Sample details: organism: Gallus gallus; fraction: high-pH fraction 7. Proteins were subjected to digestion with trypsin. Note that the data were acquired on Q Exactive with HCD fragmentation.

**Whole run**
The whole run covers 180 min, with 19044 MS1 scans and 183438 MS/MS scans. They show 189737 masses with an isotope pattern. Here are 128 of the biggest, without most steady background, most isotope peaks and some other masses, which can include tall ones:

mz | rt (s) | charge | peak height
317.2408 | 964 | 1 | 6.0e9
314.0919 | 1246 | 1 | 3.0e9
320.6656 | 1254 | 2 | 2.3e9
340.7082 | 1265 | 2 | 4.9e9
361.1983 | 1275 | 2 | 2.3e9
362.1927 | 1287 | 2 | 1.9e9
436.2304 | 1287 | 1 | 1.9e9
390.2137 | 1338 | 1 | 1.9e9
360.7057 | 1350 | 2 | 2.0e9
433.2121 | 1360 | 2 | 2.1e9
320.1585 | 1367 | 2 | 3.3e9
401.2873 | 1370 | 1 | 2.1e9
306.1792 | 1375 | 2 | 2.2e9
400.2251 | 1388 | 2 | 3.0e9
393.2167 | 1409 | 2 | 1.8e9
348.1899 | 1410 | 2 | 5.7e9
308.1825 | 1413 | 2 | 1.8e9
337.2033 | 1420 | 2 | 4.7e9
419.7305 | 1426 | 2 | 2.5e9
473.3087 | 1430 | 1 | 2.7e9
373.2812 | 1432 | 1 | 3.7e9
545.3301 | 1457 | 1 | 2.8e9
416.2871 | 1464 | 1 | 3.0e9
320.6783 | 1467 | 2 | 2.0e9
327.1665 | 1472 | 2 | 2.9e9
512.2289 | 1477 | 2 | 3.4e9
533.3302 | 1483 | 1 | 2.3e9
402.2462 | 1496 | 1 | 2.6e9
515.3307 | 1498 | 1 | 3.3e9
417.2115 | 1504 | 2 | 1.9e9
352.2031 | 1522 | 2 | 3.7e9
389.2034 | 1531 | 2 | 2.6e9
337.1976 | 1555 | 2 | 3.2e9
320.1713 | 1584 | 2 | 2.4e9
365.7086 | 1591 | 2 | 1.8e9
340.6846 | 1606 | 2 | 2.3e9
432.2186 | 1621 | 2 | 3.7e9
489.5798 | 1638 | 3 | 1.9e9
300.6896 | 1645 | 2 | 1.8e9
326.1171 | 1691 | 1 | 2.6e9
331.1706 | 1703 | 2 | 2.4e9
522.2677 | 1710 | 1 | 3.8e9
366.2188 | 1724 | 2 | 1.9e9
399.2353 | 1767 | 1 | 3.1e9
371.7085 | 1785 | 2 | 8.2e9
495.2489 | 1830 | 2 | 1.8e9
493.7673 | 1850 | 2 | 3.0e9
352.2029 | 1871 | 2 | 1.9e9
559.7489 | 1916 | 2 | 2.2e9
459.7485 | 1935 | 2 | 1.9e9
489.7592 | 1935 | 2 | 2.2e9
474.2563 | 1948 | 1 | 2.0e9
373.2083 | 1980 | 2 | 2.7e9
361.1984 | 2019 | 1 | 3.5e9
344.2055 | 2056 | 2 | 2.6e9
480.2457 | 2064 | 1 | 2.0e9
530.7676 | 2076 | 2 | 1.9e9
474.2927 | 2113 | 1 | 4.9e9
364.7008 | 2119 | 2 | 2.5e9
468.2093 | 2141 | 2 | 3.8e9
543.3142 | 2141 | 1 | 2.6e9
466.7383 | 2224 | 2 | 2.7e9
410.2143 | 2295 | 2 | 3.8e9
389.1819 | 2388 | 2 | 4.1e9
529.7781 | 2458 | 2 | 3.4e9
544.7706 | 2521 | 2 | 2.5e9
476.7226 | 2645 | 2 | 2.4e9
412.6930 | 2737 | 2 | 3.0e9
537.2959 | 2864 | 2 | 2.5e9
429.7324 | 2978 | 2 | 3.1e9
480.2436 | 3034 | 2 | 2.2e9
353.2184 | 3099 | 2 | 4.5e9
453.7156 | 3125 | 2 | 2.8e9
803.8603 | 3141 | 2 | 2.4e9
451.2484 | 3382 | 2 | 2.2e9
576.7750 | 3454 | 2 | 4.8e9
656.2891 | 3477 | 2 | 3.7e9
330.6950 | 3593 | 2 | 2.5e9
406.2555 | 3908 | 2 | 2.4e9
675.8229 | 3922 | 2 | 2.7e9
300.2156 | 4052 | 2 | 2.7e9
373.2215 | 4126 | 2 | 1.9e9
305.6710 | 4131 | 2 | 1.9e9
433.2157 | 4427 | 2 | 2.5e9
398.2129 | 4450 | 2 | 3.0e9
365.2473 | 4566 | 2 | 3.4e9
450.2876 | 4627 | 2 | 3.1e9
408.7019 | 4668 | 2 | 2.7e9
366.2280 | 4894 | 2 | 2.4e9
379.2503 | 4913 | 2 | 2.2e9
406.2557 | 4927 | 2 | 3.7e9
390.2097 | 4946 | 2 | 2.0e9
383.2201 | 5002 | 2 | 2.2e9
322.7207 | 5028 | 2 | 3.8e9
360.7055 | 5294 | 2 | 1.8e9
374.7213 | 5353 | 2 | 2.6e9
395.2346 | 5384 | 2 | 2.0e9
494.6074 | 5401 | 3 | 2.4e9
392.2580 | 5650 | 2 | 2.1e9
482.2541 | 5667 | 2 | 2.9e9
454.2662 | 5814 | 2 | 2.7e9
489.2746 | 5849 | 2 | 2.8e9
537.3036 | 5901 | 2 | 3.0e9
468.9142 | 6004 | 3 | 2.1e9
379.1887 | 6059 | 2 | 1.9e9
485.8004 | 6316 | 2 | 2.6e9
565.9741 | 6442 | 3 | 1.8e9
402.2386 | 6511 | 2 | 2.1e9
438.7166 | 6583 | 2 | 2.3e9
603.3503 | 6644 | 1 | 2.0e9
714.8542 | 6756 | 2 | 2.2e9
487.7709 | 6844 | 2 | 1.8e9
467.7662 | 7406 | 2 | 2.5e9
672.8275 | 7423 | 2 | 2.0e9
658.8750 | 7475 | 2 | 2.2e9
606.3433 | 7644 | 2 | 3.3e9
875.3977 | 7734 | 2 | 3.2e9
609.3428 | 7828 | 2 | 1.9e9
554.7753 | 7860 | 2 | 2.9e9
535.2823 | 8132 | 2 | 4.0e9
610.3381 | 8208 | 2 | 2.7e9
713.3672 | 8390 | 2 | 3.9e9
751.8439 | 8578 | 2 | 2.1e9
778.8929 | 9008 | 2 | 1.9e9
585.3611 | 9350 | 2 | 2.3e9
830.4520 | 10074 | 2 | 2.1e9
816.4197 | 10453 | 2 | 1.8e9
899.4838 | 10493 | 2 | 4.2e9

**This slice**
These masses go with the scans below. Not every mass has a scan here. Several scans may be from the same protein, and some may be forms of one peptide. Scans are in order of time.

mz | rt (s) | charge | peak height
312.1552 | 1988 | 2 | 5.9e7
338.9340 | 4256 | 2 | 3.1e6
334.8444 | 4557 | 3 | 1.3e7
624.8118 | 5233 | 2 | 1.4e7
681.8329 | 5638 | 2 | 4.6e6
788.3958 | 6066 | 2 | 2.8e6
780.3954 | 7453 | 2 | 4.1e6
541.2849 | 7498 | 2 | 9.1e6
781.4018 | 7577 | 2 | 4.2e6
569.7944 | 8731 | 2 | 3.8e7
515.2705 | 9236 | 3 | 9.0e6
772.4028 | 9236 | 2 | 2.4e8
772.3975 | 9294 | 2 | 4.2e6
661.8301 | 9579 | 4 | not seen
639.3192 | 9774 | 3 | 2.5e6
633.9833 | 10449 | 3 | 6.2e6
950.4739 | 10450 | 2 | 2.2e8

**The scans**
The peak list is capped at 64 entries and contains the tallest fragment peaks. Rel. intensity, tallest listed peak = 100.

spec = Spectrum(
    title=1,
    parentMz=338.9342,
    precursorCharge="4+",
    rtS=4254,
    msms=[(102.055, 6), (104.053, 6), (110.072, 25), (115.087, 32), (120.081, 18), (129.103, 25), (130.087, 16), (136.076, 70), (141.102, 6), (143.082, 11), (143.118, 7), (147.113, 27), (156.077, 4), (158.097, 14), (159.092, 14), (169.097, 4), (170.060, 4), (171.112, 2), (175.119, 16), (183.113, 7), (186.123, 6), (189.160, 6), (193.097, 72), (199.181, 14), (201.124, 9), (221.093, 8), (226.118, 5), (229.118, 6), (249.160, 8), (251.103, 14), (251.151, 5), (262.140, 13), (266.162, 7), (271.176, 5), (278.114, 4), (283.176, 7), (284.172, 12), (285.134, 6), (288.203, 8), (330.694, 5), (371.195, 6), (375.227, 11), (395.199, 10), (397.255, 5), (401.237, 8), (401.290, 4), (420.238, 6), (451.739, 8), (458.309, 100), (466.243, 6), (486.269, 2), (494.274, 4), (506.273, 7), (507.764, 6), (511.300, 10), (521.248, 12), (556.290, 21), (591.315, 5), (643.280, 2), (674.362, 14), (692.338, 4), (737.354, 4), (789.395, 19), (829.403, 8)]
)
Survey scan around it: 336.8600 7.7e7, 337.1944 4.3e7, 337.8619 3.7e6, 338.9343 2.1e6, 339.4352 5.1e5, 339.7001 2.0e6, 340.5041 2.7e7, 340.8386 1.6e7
Peak identities: 147.113 (y1), 262.140 (y2), 375.227 (y3), 692.338 (y5), 829.403 (y6), 507.764 (y7++), 556.290 (y8++), 371.195 (y8+++), 171.112 (b2), 129.103 (y1-H2O), 130.087 (y1-NH3), 143.118 (a2), 420.238 (int. PK(cam)H), 737.354 (int. PK(cam)HWM), 104.053 (immonium M), 110.072 (immonium H), 159.092 (immonium W)
Best match: VAAPK(cam)HWMLDK
Reliability: fair
From: Small ribosomal subunit protein eS4 (RPS4, P47836) (or a close relative), if the peptide is right

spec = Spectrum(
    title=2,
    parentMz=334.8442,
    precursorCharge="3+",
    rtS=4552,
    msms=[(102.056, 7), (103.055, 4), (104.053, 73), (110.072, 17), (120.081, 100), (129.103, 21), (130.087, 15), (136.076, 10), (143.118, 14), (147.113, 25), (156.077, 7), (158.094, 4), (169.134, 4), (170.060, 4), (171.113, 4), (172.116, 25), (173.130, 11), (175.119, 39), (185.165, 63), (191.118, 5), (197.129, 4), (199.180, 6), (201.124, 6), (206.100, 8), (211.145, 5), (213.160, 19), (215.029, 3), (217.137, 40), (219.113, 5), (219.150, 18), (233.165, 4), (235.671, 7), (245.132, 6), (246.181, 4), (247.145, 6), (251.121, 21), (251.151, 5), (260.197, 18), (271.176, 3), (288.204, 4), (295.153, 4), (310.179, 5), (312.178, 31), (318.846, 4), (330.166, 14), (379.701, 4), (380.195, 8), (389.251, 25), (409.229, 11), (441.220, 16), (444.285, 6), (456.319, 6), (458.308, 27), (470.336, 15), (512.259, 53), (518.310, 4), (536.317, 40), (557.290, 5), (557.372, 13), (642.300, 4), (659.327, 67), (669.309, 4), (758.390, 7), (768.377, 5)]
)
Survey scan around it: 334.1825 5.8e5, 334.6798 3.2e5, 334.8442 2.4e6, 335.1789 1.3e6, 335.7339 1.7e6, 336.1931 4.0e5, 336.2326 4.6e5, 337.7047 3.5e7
Peak identities: 175.119 (y1), 512.259 (y4), 659.327 (y5), 330.166 (y5++), 758.390 (y6), 379.701 (y6++), 245.132 (b2), 158.094 (y1-NH3), 642.300 (y5-NH3), 217.137 (a2), 219.150 (int. VF-CO), 247.145 (int. VF), 102.056 (immonium E), 104.053 (immonium M), 110.072 (immonium H), 120.081 (immonium F)
Best match: LMVFEHAR
Reliability: tentative
Other candidates: LMVFEAHR (speculative)
The order of two neighbouring residues is in doubt.
From: Mitochondrial import receptor subunit TOM20-4 (TOM20-4, P82805, Arabidopsis thaliana), if the peptide is right

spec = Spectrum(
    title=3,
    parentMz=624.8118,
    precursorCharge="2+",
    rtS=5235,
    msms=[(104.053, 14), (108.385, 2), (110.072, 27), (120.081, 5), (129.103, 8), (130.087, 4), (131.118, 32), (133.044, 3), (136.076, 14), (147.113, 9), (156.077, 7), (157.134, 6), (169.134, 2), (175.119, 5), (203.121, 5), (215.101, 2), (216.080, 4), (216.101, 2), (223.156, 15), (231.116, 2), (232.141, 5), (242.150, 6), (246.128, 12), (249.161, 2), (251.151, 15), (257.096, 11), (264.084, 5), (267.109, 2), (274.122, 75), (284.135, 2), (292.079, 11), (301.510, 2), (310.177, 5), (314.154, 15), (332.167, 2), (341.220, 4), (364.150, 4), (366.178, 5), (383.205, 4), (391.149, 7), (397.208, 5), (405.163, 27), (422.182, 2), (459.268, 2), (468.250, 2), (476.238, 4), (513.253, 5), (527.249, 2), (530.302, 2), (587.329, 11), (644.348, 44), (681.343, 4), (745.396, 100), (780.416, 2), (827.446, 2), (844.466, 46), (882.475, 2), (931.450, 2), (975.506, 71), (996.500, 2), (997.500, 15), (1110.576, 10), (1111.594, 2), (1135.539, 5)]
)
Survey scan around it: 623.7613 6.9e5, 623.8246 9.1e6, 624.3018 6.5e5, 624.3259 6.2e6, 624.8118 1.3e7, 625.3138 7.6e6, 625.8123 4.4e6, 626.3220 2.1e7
Peak identities: 175.119 (y1), 232.141 (y2), 459.268 (y4), 530.302 (y5), 587.329 (y6), 644.348 (y7), 745.396 (y8), 844.466 (y9), 975.506 (y10), 1135.539 (y11), 274.122 (b2), 405.163 (b3), 827.446 (y9-NH3), 246.128 (a2), 203.121 (int. MV-CO), 216.101 (int. TGG), 231.116 (int. MV), 264.084 (int. C(cam)M-CO), 292.079 (int. C(cam)M), 314.154 (int. MVT-H2O), 332.167 (int. MVT), 391.149 (int. C(cam)MV), 104.053 (immonium M), 133.044 (immonium C(cam))
Best match: LC(cam)MVTGGANLGR
Reliability: firm
From: Small ribosomal subunit protein eS4 (RPS4, P47836) (or a close relative)

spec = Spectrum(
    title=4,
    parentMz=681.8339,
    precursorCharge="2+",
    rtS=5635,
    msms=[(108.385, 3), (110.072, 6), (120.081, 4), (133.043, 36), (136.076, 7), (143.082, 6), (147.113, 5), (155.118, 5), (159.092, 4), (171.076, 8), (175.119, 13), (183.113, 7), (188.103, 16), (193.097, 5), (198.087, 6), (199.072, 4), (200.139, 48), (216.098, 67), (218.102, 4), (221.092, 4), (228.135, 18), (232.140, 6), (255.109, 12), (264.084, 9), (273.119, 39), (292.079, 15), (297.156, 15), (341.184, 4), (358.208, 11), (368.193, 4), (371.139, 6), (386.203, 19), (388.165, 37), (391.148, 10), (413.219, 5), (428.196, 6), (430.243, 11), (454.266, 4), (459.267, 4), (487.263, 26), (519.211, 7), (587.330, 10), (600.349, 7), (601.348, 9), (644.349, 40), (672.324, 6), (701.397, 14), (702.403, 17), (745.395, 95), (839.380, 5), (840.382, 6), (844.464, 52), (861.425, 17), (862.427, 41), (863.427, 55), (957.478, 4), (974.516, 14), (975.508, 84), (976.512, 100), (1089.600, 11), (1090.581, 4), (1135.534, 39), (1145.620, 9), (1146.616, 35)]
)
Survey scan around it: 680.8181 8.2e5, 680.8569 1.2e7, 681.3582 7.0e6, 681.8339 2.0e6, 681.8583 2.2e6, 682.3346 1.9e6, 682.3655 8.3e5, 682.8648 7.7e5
Against scan 3, the neutral mass is about 114.04 Da heavier. The peaks in common include scan 3's y2, y4, y6, y7, y8, y9, y10 and y11. Moved by the same mass: scan 3's b2 to 388.165 (b3 here), b3 to 519.211 (b4 here).
Peak identities: 175.119 (y1), 232.140 (y2), 459.267 (y4), 587.330 (y6), 644.349 (y7), 745.395 (y8), 844.464 (y9), 975.508 (y10), 1135.534 (y11), 228.135 (b2), 388.165 (b3), 519.211 (b4), 371.139 (b3-NH3), 200.139 (a2), 198.087 (int. TGG-H2O), 216.098 (int. TGG), 391.148 (int. C(cam)MV), 133.043 (immonium C(cam)), 976.512 (y10 isotope)
Best match: NLC(cam)MVTGGANLGR
Reliability: firm
From: Small ribosomal subunit protein eS4 (RPS4, P47836) (or a close relative)

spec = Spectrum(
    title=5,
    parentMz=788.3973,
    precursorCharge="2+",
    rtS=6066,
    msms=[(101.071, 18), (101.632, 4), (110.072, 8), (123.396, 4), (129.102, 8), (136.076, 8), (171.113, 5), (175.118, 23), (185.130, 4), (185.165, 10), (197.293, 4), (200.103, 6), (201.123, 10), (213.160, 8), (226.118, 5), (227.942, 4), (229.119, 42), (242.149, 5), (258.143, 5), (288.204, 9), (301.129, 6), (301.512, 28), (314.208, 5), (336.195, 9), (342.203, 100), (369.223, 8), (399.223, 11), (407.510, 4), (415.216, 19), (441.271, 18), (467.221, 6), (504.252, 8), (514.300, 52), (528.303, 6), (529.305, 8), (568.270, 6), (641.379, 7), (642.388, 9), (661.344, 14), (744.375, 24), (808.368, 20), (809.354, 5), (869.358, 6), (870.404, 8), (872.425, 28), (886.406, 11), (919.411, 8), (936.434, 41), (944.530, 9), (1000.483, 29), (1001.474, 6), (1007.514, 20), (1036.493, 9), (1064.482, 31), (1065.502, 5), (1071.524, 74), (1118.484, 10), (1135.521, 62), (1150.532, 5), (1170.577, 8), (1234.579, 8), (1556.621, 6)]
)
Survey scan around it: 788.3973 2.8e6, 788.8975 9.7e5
Peak identities: 175.118 (y1), 288.204 (y2), 514.300 (y4), 661.344 (y5), 808.368 (y6), 936.434 (y7), 1064.482 (y8), 1135.521 (y9), 568.270 (y9++), 1234.579 (y10), 229.119 (b2), 342.203 (b3), 441.271 (b4), 744.375 (y6-CH4SO), 872.425 (y7-CH4SO), 919.411 (y7-NH3), 1000.483 (y8-CH4SO), 1071.524 (y9-CH4SO), 1118.484 (y9-NH3), 201.123 (a2), 314.208 (a3), 171.113 (int. VA), 185.165 (int. LV-CO), 200.103 (int. AQ), 213.160 (int. LV), 399.223 (int. DLVA), 101.071 (immonium Q)
Best match: LDLVAQQM(ox)M(ox)PEIR
Reliability: firm
From: VATE1 ATPase (RCJMB04_10e23, Q5ZKJ9)

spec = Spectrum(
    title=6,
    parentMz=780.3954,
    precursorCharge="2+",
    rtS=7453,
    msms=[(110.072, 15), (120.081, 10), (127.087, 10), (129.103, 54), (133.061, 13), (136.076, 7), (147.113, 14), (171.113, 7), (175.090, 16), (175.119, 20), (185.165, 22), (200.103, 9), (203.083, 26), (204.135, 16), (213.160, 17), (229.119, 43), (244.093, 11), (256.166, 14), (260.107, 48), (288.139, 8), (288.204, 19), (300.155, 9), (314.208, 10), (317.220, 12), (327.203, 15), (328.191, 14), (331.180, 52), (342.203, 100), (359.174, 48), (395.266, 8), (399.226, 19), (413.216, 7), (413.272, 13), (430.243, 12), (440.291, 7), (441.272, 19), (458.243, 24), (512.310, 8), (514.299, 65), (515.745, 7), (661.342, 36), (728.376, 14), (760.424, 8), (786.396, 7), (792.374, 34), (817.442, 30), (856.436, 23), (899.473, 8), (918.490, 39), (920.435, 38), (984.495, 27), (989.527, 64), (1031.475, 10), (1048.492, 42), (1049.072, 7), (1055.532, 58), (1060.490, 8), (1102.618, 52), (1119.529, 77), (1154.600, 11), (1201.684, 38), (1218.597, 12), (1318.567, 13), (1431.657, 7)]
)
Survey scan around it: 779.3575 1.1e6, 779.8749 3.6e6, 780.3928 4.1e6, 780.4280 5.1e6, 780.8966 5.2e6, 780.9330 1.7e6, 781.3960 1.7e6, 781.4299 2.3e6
Relative to scan 5, the neutral mass is about 16.00 Da lighter. Shared peaks include that scan's b2, b3, b4, y1, y2, y4 and y5. Shifted by that mass: scan 5's y6 to 792.374, y7 to 920.435, y8 to 1048.492, y9 to 1119.529, y10 to 1218.597.
Peak identities: 175.119 (y1), 288.204 (y2), 514.299 (y4), 661.342 (y5), 792.374 (y6), 920.435 (y7), 1048.492 (y8), 1119.529 (y9), 1218.597 (y10), 229.119 (b2), 342.203 (b3), 441.272 (b4), 512.310 (b5), 899.473 (b8), 728.376 (y6-CH4SO), 856.436 (y7-CH4SO), 984.495 (y8-CH4SO), 1031.475 (y8-NH3), 515.745 (y8-H2O++), 1055.532 (y9-CH4SO), 1154.600 (y10-CH4SO), 314.208 (a3), 399.226 (int. DLVA)
Best match: LDLVAQQMM(ox)PEIR
Reliability: good
From: VATE1 ATPase (RCJMB04_10e23, Q5ZKJ9)
Apparently also in the isolation window: AMGVVIATGVNTEIGK (2+, m/z 780.43): 147.113 (y1), 204.135 (y2), 260.107 (b3), 317.220 (y3), 359.174 (b4), 458.243 (b5), 760.424 (y7), 817.442 (y8), 918.490 (y9), 989.527 (y10), 1102.618 (y11), 1201.684 (y12)

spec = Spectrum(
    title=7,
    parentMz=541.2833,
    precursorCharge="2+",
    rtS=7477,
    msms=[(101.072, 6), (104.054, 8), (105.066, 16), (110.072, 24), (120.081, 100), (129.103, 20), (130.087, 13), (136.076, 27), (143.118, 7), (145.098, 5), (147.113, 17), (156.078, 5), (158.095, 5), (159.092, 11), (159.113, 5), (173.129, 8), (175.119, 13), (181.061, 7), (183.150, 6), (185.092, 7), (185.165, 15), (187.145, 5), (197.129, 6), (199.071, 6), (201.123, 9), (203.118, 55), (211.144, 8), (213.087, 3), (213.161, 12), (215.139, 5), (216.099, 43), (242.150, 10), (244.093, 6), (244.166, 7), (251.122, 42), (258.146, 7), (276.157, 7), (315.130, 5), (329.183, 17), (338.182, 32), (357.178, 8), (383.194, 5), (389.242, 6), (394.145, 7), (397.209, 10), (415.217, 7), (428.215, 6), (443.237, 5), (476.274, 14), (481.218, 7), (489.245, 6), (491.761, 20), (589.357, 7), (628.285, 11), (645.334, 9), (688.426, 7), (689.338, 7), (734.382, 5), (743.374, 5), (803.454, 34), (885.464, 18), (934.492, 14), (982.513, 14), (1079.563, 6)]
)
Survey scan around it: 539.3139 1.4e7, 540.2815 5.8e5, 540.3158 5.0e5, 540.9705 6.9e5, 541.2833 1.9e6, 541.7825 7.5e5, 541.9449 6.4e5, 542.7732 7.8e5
Peak identities: 147.113 (y1), 276.157 (y2), 389.242 (y3), 476.274 (y4), 589.357 (y5), 688.426 (y6), 803.454 (y7), 934.492 (y8), 394.145 (b3), 129.103 (y1-H2O), 130.087 (y1-NH3), 258.146 (y2-H2O), 251.122 (a2), 415.217 (int. DVIS), 104.054 (immonium M), 120.081 (immonium F)
Best match: FMDVISIEK
Reliability: firm
From: Small ribosomal subunit protein eS4 (RPS4, P47836) (or a close relative)

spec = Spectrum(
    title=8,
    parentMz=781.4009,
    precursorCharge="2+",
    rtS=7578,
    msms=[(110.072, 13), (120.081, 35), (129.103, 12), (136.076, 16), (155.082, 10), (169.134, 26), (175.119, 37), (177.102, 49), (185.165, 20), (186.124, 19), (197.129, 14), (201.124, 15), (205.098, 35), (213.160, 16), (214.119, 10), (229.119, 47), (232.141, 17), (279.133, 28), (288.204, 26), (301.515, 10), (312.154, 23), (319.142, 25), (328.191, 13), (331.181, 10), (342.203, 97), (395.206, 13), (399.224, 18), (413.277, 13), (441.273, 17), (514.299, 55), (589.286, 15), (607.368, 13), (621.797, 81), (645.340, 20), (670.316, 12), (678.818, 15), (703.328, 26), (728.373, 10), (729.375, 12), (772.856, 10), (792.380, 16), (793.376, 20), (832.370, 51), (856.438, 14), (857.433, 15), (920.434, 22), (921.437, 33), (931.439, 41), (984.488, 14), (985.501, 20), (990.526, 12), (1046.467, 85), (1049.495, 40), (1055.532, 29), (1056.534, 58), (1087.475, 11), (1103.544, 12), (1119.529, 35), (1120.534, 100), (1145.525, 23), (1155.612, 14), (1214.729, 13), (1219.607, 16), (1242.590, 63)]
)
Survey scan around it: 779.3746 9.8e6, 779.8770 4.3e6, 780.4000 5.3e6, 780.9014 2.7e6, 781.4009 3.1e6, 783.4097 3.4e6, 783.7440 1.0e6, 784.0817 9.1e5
Peak identities: 175.119 (y1), 288.204 (y2), 514.299 (y4), 645.340 (y5), 792.380 (y6), 920.434 (y7), 1119.529 (y9), 229.119 (b2), 342.203 (b3), 441.273 (b4), 728.373 (y6-CH4SO), 856.438 (y7-CH4SO), 984.488 (y8-CH4SO), 1055.532 (y9-CH4SO), 201.124 (a2), 413.277 (a4), 399.224 (int. DLVA), 729.375 (y6-CH4SO isotope), 793.376 (y6 isotope), 921.437 (y7 isotope), 985.501 (y8-CH4SO isotope), 1056.534 (y9-CH4SO isotope), 1120.534 (y9 isotope)
Best match: LDLVAQQM(ox)MPEIR with an M+2 precursor
Reliability: good
From: VATE1 ATPase (RCJMB04_10e23, Q5ZKJ9)

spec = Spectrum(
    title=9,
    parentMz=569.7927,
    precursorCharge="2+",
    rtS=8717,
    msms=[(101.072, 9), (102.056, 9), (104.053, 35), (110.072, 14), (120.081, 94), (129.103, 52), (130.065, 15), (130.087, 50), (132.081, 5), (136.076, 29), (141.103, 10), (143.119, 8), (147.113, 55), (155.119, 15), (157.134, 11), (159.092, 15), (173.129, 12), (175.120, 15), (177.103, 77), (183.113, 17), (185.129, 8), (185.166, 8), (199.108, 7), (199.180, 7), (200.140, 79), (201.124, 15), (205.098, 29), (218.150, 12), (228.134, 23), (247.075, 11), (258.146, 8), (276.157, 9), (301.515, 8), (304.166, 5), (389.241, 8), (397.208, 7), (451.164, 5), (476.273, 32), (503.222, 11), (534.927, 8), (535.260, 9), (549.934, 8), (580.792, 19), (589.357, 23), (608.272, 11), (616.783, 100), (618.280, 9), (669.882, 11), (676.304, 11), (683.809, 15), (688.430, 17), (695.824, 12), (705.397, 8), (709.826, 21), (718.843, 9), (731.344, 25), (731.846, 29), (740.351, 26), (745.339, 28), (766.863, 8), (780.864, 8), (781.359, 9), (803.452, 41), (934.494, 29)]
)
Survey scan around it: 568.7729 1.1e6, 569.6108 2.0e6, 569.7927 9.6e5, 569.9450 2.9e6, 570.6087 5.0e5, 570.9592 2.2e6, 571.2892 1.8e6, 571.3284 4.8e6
Compared with scan 7, this peptide measures about 57.02 Da heavier. Shared peaks include scan 7's y1, y2, y3, y4, y5, y6, y7 and y8. Moved by the same mass: scan 7's b3 to 451.164 (b4 here).
Peak identities: 147.113 (y1), 276.157 (y2), 389.241 (y3), 476.273 (y4), 589.357 (y5), 688.430 (y6), 803.452 (y7), 934.494 (y8), 205.098 (b2), 451.164 (b4), 129.103 (y1-H2O), 130.087 (y1-NH3), 258.146 (y2-H2O), 177.103 (a2), 102.056 (immonium E), 104.053 (immonium M), 120.081 (immonium F)
Best match: GFMDVISIEK
Reliability: firm
From: Small ribosomal subunit protein eS4 (RPS4, P47836) (or a close relative)

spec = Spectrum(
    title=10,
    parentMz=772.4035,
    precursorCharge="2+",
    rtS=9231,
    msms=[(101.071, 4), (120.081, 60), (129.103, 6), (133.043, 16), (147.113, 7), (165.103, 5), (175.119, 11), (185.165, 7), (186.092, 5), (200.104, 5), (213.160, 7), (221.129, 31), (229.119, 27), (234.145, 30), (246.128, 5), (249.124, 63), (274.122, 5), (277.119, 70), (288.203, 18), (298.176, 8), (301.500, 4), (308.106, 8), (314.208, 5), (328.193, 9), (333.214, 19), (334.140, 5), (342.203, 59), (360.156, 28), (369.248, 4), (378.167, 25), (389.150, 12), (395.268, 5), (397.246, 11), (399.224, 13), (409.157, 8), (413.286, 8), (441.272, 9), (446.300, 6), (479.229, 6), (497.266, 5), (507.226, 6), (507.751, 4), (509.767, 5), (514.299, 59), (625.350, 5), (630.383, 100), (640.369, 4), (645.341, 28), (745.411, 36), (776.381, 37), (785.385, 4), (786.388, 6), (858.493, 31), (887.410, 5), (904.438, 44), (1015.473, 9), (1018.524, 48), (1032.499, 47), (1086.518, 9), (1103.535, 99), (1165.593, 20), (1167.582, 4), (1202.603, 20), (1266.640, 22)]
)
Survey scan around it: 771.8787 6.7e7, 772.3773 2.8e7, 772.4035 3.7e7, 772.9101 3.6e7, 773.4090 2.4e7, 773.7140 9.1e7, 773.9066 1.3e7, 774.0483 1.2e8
Relative to scan 6, the neutral mass is about 15.98 Da lighter. The peaks in common include that scan's b2, b3, b4, y1, y2 and y4. Shifted by that mass: scan 6's y6 to 776.381, y7 to 904.438, y8 to 1032.499, y9 to 1103.535, y10 to 1202.603.
Peak identities: 175.119 (y1), 288.203 (y2), 514.299 (y4), 645.341 (y5), 776.381 (y6), 904.438 (y7), 1032.499 (y8), 1103.535 (y9), 1202.603 (y10), 229.119 (b2), 342.203 (b3), 441.272 (b4), 640.369 (b6), 887.410 (y7-NH3), 1015.473 (y8-NH3), 507.751 (y8-H2O++), 1086.518 (y9-NH3), 314.208 (a3), 399.224 (int. DLVA), 101.071 (immonium Q)
Best match: LDLVAQQMMPEIR
Reliability: firm
From: VATE1 ATPase (RCJMB04_10e23, Q5ZKJ9)
Apparently also in the isolation window: FETFC(cam)LDPSLVSK (2+, m/z 771.88): 147.113 (y1), 234.145 (y2), 277.119 (b2), 333.214 (y3), 378.167 (b3), 446.300 (y4), 630.383 (y6), 745.411 (y7), 858.493 (y8), 1018.524 (y9), 1165.593 (y10), 1266.640 (y11)

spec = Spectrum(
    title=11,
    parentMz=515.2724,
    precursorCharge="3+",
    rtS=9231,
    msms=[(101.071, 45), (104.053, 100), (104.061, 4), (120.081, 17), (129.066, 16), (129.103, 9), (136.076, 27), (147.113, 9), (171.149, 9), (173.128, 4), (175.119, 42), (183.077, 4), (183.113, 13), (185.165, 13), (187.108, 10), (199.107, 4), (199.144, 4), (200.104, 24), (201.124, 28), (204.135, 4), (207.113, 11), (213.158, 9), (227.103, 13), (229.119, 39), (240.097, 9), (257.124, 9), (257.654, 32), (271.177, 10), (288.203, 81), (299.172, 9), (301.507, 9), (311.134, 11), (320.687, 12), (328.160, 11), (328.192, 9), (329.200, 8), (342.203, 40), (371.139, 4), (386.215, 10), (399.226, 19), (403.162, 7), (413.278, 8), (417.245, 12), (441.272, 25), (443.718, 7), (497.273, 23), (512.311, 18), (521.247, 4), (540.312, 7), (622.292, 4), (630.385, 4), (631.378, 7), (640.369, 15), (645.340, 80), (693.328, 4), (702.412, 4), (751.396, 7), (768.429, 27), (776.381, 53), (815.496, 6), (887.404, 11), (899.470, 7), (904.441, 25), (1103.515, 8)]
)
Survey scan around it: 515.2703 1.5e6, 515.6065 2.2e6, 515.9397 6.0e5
Same neutral mass as scan 10, at another charge and at about the same time. The peaks in common include scan 10's b3, b4, b6, y1, y2, y5, y6 and y7.
Peak identities: 175.119 (y1), 288.203 (y2), 417.245 (y3), 257.654 (y4++), 645.340 (y5), 776.381 (y6), 904.441 (y7), 229.119 (b2), 342.203 (b3), 441.272 (b4), 512.311 (b5), 640.369 (b6), 768.429 (b7), 899.470 (b8), 271.177 (y2-NH3), 497.273 (y4-NH3), 443.718 (y7-H2O++), 751.396 (b7-NH3), 201.124 (a2), 413.278 (a4), 185.165 (int. LV-CO), 199.107 (int. PE-CO), 200.104 (int. AQ), 213.158 (int. LV), 227.103 (int. PE), 257.124 (int. QQ), 299.172 (int. VAQ), 328.160 (int. AQQ), 399.226 (int. DLVA), 101.071 (immonium Q), 104.053 (immonium M)
Best match: LDLVAQQMMPEIR
Reliability: firm
From: VATE1 ATPase (RCJMB04_10e23, Q5ZKJ9)

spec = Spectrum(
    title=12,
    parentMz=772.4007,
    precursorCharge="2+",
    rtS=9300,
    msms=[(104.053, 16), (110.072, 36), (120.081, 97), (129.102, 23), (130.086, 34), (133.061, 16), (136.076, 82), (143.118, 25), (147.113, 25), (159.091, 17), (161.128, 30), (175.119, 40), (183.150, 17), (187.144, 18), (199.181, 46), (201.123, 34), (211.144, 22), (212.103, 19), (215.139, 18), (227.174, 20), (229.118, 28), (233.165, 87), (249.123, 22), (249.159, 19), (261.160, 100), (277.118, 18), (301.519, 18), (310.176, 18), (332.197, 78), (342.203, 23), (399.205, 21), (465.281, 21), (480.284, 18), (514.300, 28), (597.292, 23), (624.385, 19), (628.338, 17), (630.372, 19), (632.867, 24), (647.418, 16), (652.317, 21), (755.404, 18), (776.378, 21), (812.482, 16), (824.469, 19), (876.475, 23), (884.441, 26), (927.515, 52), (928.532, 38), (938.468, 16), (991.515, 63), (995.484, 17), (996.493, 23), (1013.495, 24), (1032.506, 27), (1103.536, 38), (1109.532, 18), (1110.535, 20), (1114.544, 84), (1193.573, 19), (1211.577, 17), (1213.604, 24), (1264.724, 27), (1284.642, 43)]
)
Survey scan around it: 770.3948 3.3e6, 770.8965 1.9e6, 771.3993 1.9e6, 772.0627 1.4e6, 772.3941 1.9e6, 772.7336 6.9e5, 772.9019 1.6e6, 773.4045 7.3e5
Same precursor as scan 10. Shared peaks include that scan's b2, b3, y1, y4, y6, y8 and y9.
Peak identities: 175.119 (y1), 514.300 (y4), 776.378 (y6), 1032.506 (y8), 1103.536 (y9), 229.118 (b2), 342.203 (b3), 1110.535 (b10-NH3), 201.123 (a2), 104.053 (immonium M)
Best match: LDLVAQQMMPEIR
Reliability: firm
From: VATE1 ATPase (RCJMB04_10e23, Q5ZKJ9)

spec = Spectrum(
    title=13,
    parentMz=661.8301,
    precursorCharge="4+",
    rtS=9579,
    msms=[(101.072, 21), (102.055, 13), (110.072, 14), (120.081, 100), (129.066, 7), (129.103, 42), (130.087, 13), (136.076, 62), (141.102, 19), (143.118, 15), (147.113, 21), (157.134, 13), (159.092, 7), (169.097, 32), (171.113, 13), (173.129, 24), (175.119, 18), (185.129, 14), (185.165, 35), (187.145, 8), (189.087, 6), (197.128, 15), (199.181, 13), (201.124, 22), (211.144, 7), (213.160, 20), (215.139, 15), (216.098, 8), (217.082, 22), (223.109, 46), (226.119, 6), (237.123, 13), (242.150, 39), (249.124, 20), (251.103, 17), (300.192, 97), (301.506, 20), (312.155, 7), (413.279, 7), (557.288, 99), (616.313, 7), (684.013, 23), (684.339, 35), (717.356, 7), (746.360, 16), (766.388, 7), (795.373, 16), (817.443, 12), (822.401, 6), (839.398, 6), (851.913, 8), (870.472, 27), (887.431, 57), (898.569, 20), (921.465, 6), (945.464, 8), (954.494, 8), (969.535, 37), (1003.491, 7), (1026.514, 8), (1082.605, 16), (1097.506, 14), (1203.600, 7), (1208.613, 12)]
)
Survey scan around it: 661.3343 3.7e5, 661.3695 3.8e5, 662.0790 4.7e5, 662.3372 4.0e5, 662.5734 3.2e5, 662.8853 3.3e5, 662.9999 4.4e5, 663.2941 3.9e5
Peak identities: 175.119 (y1), 746.360 (y6), 1003.491 (y8), 1203.600 (y10), 684.013 (y18+++), 217.082 (b2), 312.155 (b3-H2O), 189.087 (a2), 226.119 (int. PAG), 300.192 (int. VIS), 413.279 (int. VISI), 102.055 (immonium E), 110.072 (immonium H), 120.081 (immonium F), 136.076 (immonium Y)
Best match: TDITYPAGFM(ox)DVISIEKTGEHFR with an M+1 precursor
Reliability: speculative
From: Small ribosomal subunit protein eS4 (RPS4, P47836), if the peptide is right

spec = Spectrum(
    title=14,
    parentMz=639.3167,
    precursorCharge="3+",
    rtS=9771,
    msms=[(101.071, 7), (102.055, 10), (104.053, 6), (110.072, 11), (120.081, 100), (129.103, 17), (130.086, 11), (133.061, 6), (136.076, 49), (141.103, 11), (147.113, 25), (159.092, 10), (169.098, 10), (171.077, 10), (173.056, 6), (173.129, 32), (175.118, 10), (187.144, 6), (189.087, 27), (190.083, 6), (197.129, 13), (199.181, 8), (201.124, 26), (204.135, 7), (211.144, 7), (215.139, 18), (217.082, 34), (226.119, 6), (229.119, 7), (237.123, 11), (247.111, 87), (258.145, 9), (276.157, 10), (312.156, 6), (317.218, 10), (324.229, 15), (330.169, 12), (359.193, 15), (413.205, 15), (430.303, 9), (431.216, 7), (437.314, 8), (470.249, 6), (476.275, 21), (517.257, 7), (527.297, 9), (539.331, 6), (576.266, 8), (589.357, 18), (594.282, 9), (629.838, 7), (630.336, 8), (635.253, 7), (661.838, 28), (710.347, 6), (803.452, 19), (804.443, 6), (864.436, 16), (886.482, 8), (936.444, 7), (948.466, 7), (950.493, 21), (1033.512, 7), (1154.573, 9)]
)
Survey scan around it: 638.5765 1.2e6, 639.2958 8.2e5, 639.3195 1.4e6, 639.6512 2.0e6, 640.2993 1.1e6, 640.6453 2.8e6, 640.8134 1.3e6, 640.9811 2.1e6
Against scan 9, this peptide measures about 777.36 Da heavier. Recurring here: that scan's y1, y2, y4, y5 and y7.
Peak identities: 147.113 (y1), 276.157 (y2), 476.275 (y4), 589.357 (y5), 803.452 (y7), 950.493 (y8), 1154.573 (y10), 661.838 (y12++), 217.082 (b2), 330.169 (b3), 431.216 (b4), 594.282 (b5), 129.103 (y1-H2O), 130.086 (y1-NH3), 258.145 (y2-H2O), 629.838 (y12-CH4SO++), 312.156 (b3-H2O), 413.205 (b4-H2O), 576.266 (b5-H2O), 189.087 (a2), 141.103 (int. PA-CO), 169.098 (int. PA), 173.129 (int. IS-CO), 187.144 (int. IT-CO), 197.129 (int. IT-H2O), 201.124 (int. IS), 215.139 (int. IT), 226.119 (int. PAG), 229.119 (int. DI), 635.253 (int. PAGFM(ox)D), 102.055 (immonium E), 104.053 (immonium M), 120.081 (immonium F), 136.076 (immonium Y), 630.336 (y12-CH4SO++ isotope)
Best match: TDITYPAGFM(ox)DVISIEK
Reliability: firm
From: Small ribosomal subunit protein eS4 (RPS4, P47836)

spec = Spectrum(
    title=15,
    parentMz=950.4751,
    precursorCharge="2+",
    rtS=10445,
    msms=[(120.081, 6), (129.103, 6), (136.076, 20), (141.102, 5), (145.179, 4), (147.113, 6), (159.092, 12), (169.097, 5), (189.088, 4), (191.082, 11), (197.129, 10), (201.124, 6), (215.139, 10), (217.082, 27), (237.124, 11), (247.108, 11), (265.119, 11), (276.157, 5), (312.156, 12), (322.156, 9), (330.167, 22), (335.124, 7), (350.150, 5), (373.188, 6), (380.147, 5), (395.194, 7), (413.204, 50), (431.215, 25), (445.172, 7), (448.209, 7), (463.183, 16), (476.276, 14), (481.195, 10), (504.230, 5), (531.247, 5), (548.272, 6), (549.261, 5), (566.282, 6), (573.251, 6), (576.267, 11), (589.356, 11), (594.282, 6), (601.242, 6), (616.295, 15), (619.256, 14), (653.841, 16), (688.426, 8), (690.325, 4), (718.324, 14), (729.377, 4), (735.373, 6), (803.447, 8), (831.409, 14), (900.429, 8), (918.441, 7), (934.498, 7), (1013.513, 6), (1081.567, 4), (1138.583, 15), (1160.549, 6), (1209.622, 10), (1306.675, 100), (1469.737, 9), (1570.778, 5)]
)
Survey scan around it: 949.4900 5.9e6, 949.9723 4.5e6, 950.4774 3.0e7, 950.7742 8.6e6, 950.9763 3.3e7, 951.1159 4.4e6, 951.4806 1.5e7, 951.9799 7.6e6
Relative to scan 14, this peptide measures about 15.99 Da lighter. The peaks in common include scan 14's b3, b4, b5, y1, y2, y4, y5 and y7. Shifted by that mass, divided by the ion's charge: that scan's y8 to 934.498, y10 to 1138.583, y12++ to 653.841.
Peak identities: 147.113 (y1), 276.157 (y2), 476.276 (y4), 589.356 (y5), 688.426 (y6), 803.447 (y7), 934.498 (y8), 1081.567 (y9), 1138.583 (y10), 1209.622 (y11), 1306.675 (y12), 653.841 (y12++), 1469.737 (y13), 735.373 (y13++), 1570.778 (y14), 217.082 (b2), 330.167 (b3), 431.215 (b4), 594.282 (b5), 129.103 (y1-H2O), 312.156 (b3-H2O), 413.204 (b4-H2O), 576.267 (b5-H2O), 189.088 (a2), 566.282 (a5), 141.102 (int. PA-CO), 169.097 (int. PA), 197.129 (int. IT-H2O), 201.124 (int. IS), 215.139 (int. IT), 237.124 (int. TY-CO), 247.108 (int. TY-H2O), 265.119 (int. TY), 373.188 (int. PAGF), 504.230 (int. PAGFM), 619.256 (int. PAGFMD), 120.081 (immonium F), 136.076 (immonium Y)
Best match: TDITYPAGFMDVISIEK
Reliability: firm
From: Small ribosomal subunit protein eS4 (RPS4, P47836)

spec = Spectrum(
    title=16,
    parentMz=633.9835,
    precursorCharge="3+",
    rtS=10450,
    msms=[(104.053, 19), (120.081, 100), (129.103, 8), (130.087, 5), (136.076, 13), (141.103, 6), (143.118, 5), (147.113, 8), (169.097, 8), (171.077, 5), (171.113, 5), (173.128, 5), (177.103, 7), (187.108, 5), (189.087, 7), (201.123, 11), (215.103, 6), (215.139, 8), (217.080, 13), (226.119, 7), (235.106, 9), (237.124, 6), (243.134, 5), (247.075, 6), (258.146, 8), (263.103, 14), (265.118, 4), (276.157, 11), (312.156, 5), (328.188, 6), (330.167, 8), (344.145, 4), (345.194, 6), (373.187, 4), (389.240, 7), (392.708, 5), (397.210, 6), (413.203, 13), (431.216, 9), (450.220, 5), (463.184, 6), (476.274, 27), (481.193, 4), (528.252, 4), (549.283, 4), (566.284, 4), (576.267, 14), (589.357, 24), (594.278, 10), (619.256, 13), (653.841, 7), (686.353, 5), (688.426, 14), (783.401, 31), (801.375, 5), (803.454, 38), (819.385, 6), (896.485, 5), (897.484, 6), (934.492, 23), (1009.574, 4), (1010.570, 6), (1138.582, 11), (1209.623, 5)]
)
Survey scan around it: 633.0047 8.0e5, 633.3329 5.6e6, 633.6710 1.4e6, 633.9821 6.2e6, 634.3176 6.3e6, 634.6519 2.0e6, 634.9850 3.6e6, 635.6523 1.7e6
The same neutral mass as scan 15, in a different charge state and at about the same time. Shared peaks include scan 15's y4, y5, y6, y7, y8, y10, y11 and y12++.
Peak identities: 147.113 (y1), 276.157 (y2), 389.240 (y3), 476.274 (y4), 589.357 (y5), 688.426 (y6), 803.454 (y7), 934.492 (y8), 1138.582 (y10), 1209.623 (y11), 653.841 (y12++), 217.080 (b2), 330.167 (b3), 431.216 (b4), 594.278 (b5), 819.385 (b8), 129.103 (y1-H2O), 130.087 (y1-NH3), 258.146 (y2-H2O), 312.156 (b3-H2O), 413.203 (b4-H2O), 576.267 (b5-H2O), 801.375 (b8-H2O), 189.087 (a2), 566.284 (a5), 141.103 (int. PA-CO), 169.097 (int. PA), 173.128 (int. IS-CO), 187.108 (int. DV-CO), 201.123 (int. IS), 215.103 (int. DV), 215.139 (int. IT), 226.119 (int. PAG), 237.124 (int. TY-CO), 243.134 (int. IE), 247.075 (int. MD), 265.118 (int. TY), 328.188 (int. DVI), 373.187 (int. PAGF), 619.256 (int. PAGFMD), 104.053 (immonium M), 120.081 (immonium F), 136.076 (immonium Y)
Best match: TDITYPAGFMDVISIEK
Reliability: firm
From: Small ribosomal subunit protein eS4 (RPS4, P47836)

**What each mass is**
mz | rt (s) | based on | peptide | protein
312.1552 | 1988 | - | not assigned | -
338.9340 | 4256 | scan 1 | VAAPK(cam)HWMLDK (uncertain) | RPS4 (or a close relative), if the peptide is right
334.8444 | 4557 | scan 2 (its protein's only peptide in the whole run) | LMVFEHAR (only a guess) | TOM20-4, if the peptide is right (rests on one peptide)
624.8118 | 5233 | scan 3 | LC(cam)MVTGGANLGR | RPS4 (or a close relative)
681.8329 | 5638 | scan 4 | NLC(cam)MVTGGANLGR | RPS4 (or a close relative)
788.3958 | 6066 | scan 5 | LDLVAQQM(ox)M(ox)PEIR | VATE1 ATPase (Q5ZKJ9)
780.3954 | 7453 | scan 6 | LDLVAQQMM(ox)PEIR | VATE1 ATPase (Q5ZKJ9)
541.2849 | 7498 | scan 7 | FMDVISIEK | RPS4 (or a close relative)
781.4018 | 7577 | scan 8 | LDLVAQQM(ox)MPEIR with an M+2 precursor | VATE1 ATPase (Q5ZKJ9)
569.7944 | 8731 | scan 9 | GFMDVISIEK | RPS4 (or a close relative)
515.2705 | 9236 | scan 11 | LDLVAQQMMPEIR | VATE1 ATPase (Q5ZKJ9)
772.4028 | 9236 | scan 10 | LDLVAQQMMPEIR | VATE1 ATPase (Q5ZKJ9)
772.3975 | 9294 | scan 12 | LDLVAQQMMPEIR | VATE1 ATPase (Q5ZKJ9)
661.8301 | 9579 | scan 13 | TDITYPAGFM(ox)DVISIEKTGEHFR with an M+1 precursor (only a guess) | RPS4, if the peptide is right
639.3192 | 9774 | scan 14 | TDITYPAGFM(ox)DVISIEK | RPS4
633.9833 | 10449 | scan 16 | TDITYPAGFMDVISIEK | RPS4
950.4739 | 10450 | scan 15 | TDITYPAGFMDVISIEK | RPS4

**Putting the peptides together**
- Scans 3, 4, 7, 9, 14, 15 and 16: 5 peptides of Small ribosomal subunit protein eS4 (RPS4, P47836). These scans cover residues 78-94 and 179-191 of its 263 residues. 4 of the peptides could also come from a close relative. Scans 1 and 13 may belong here too.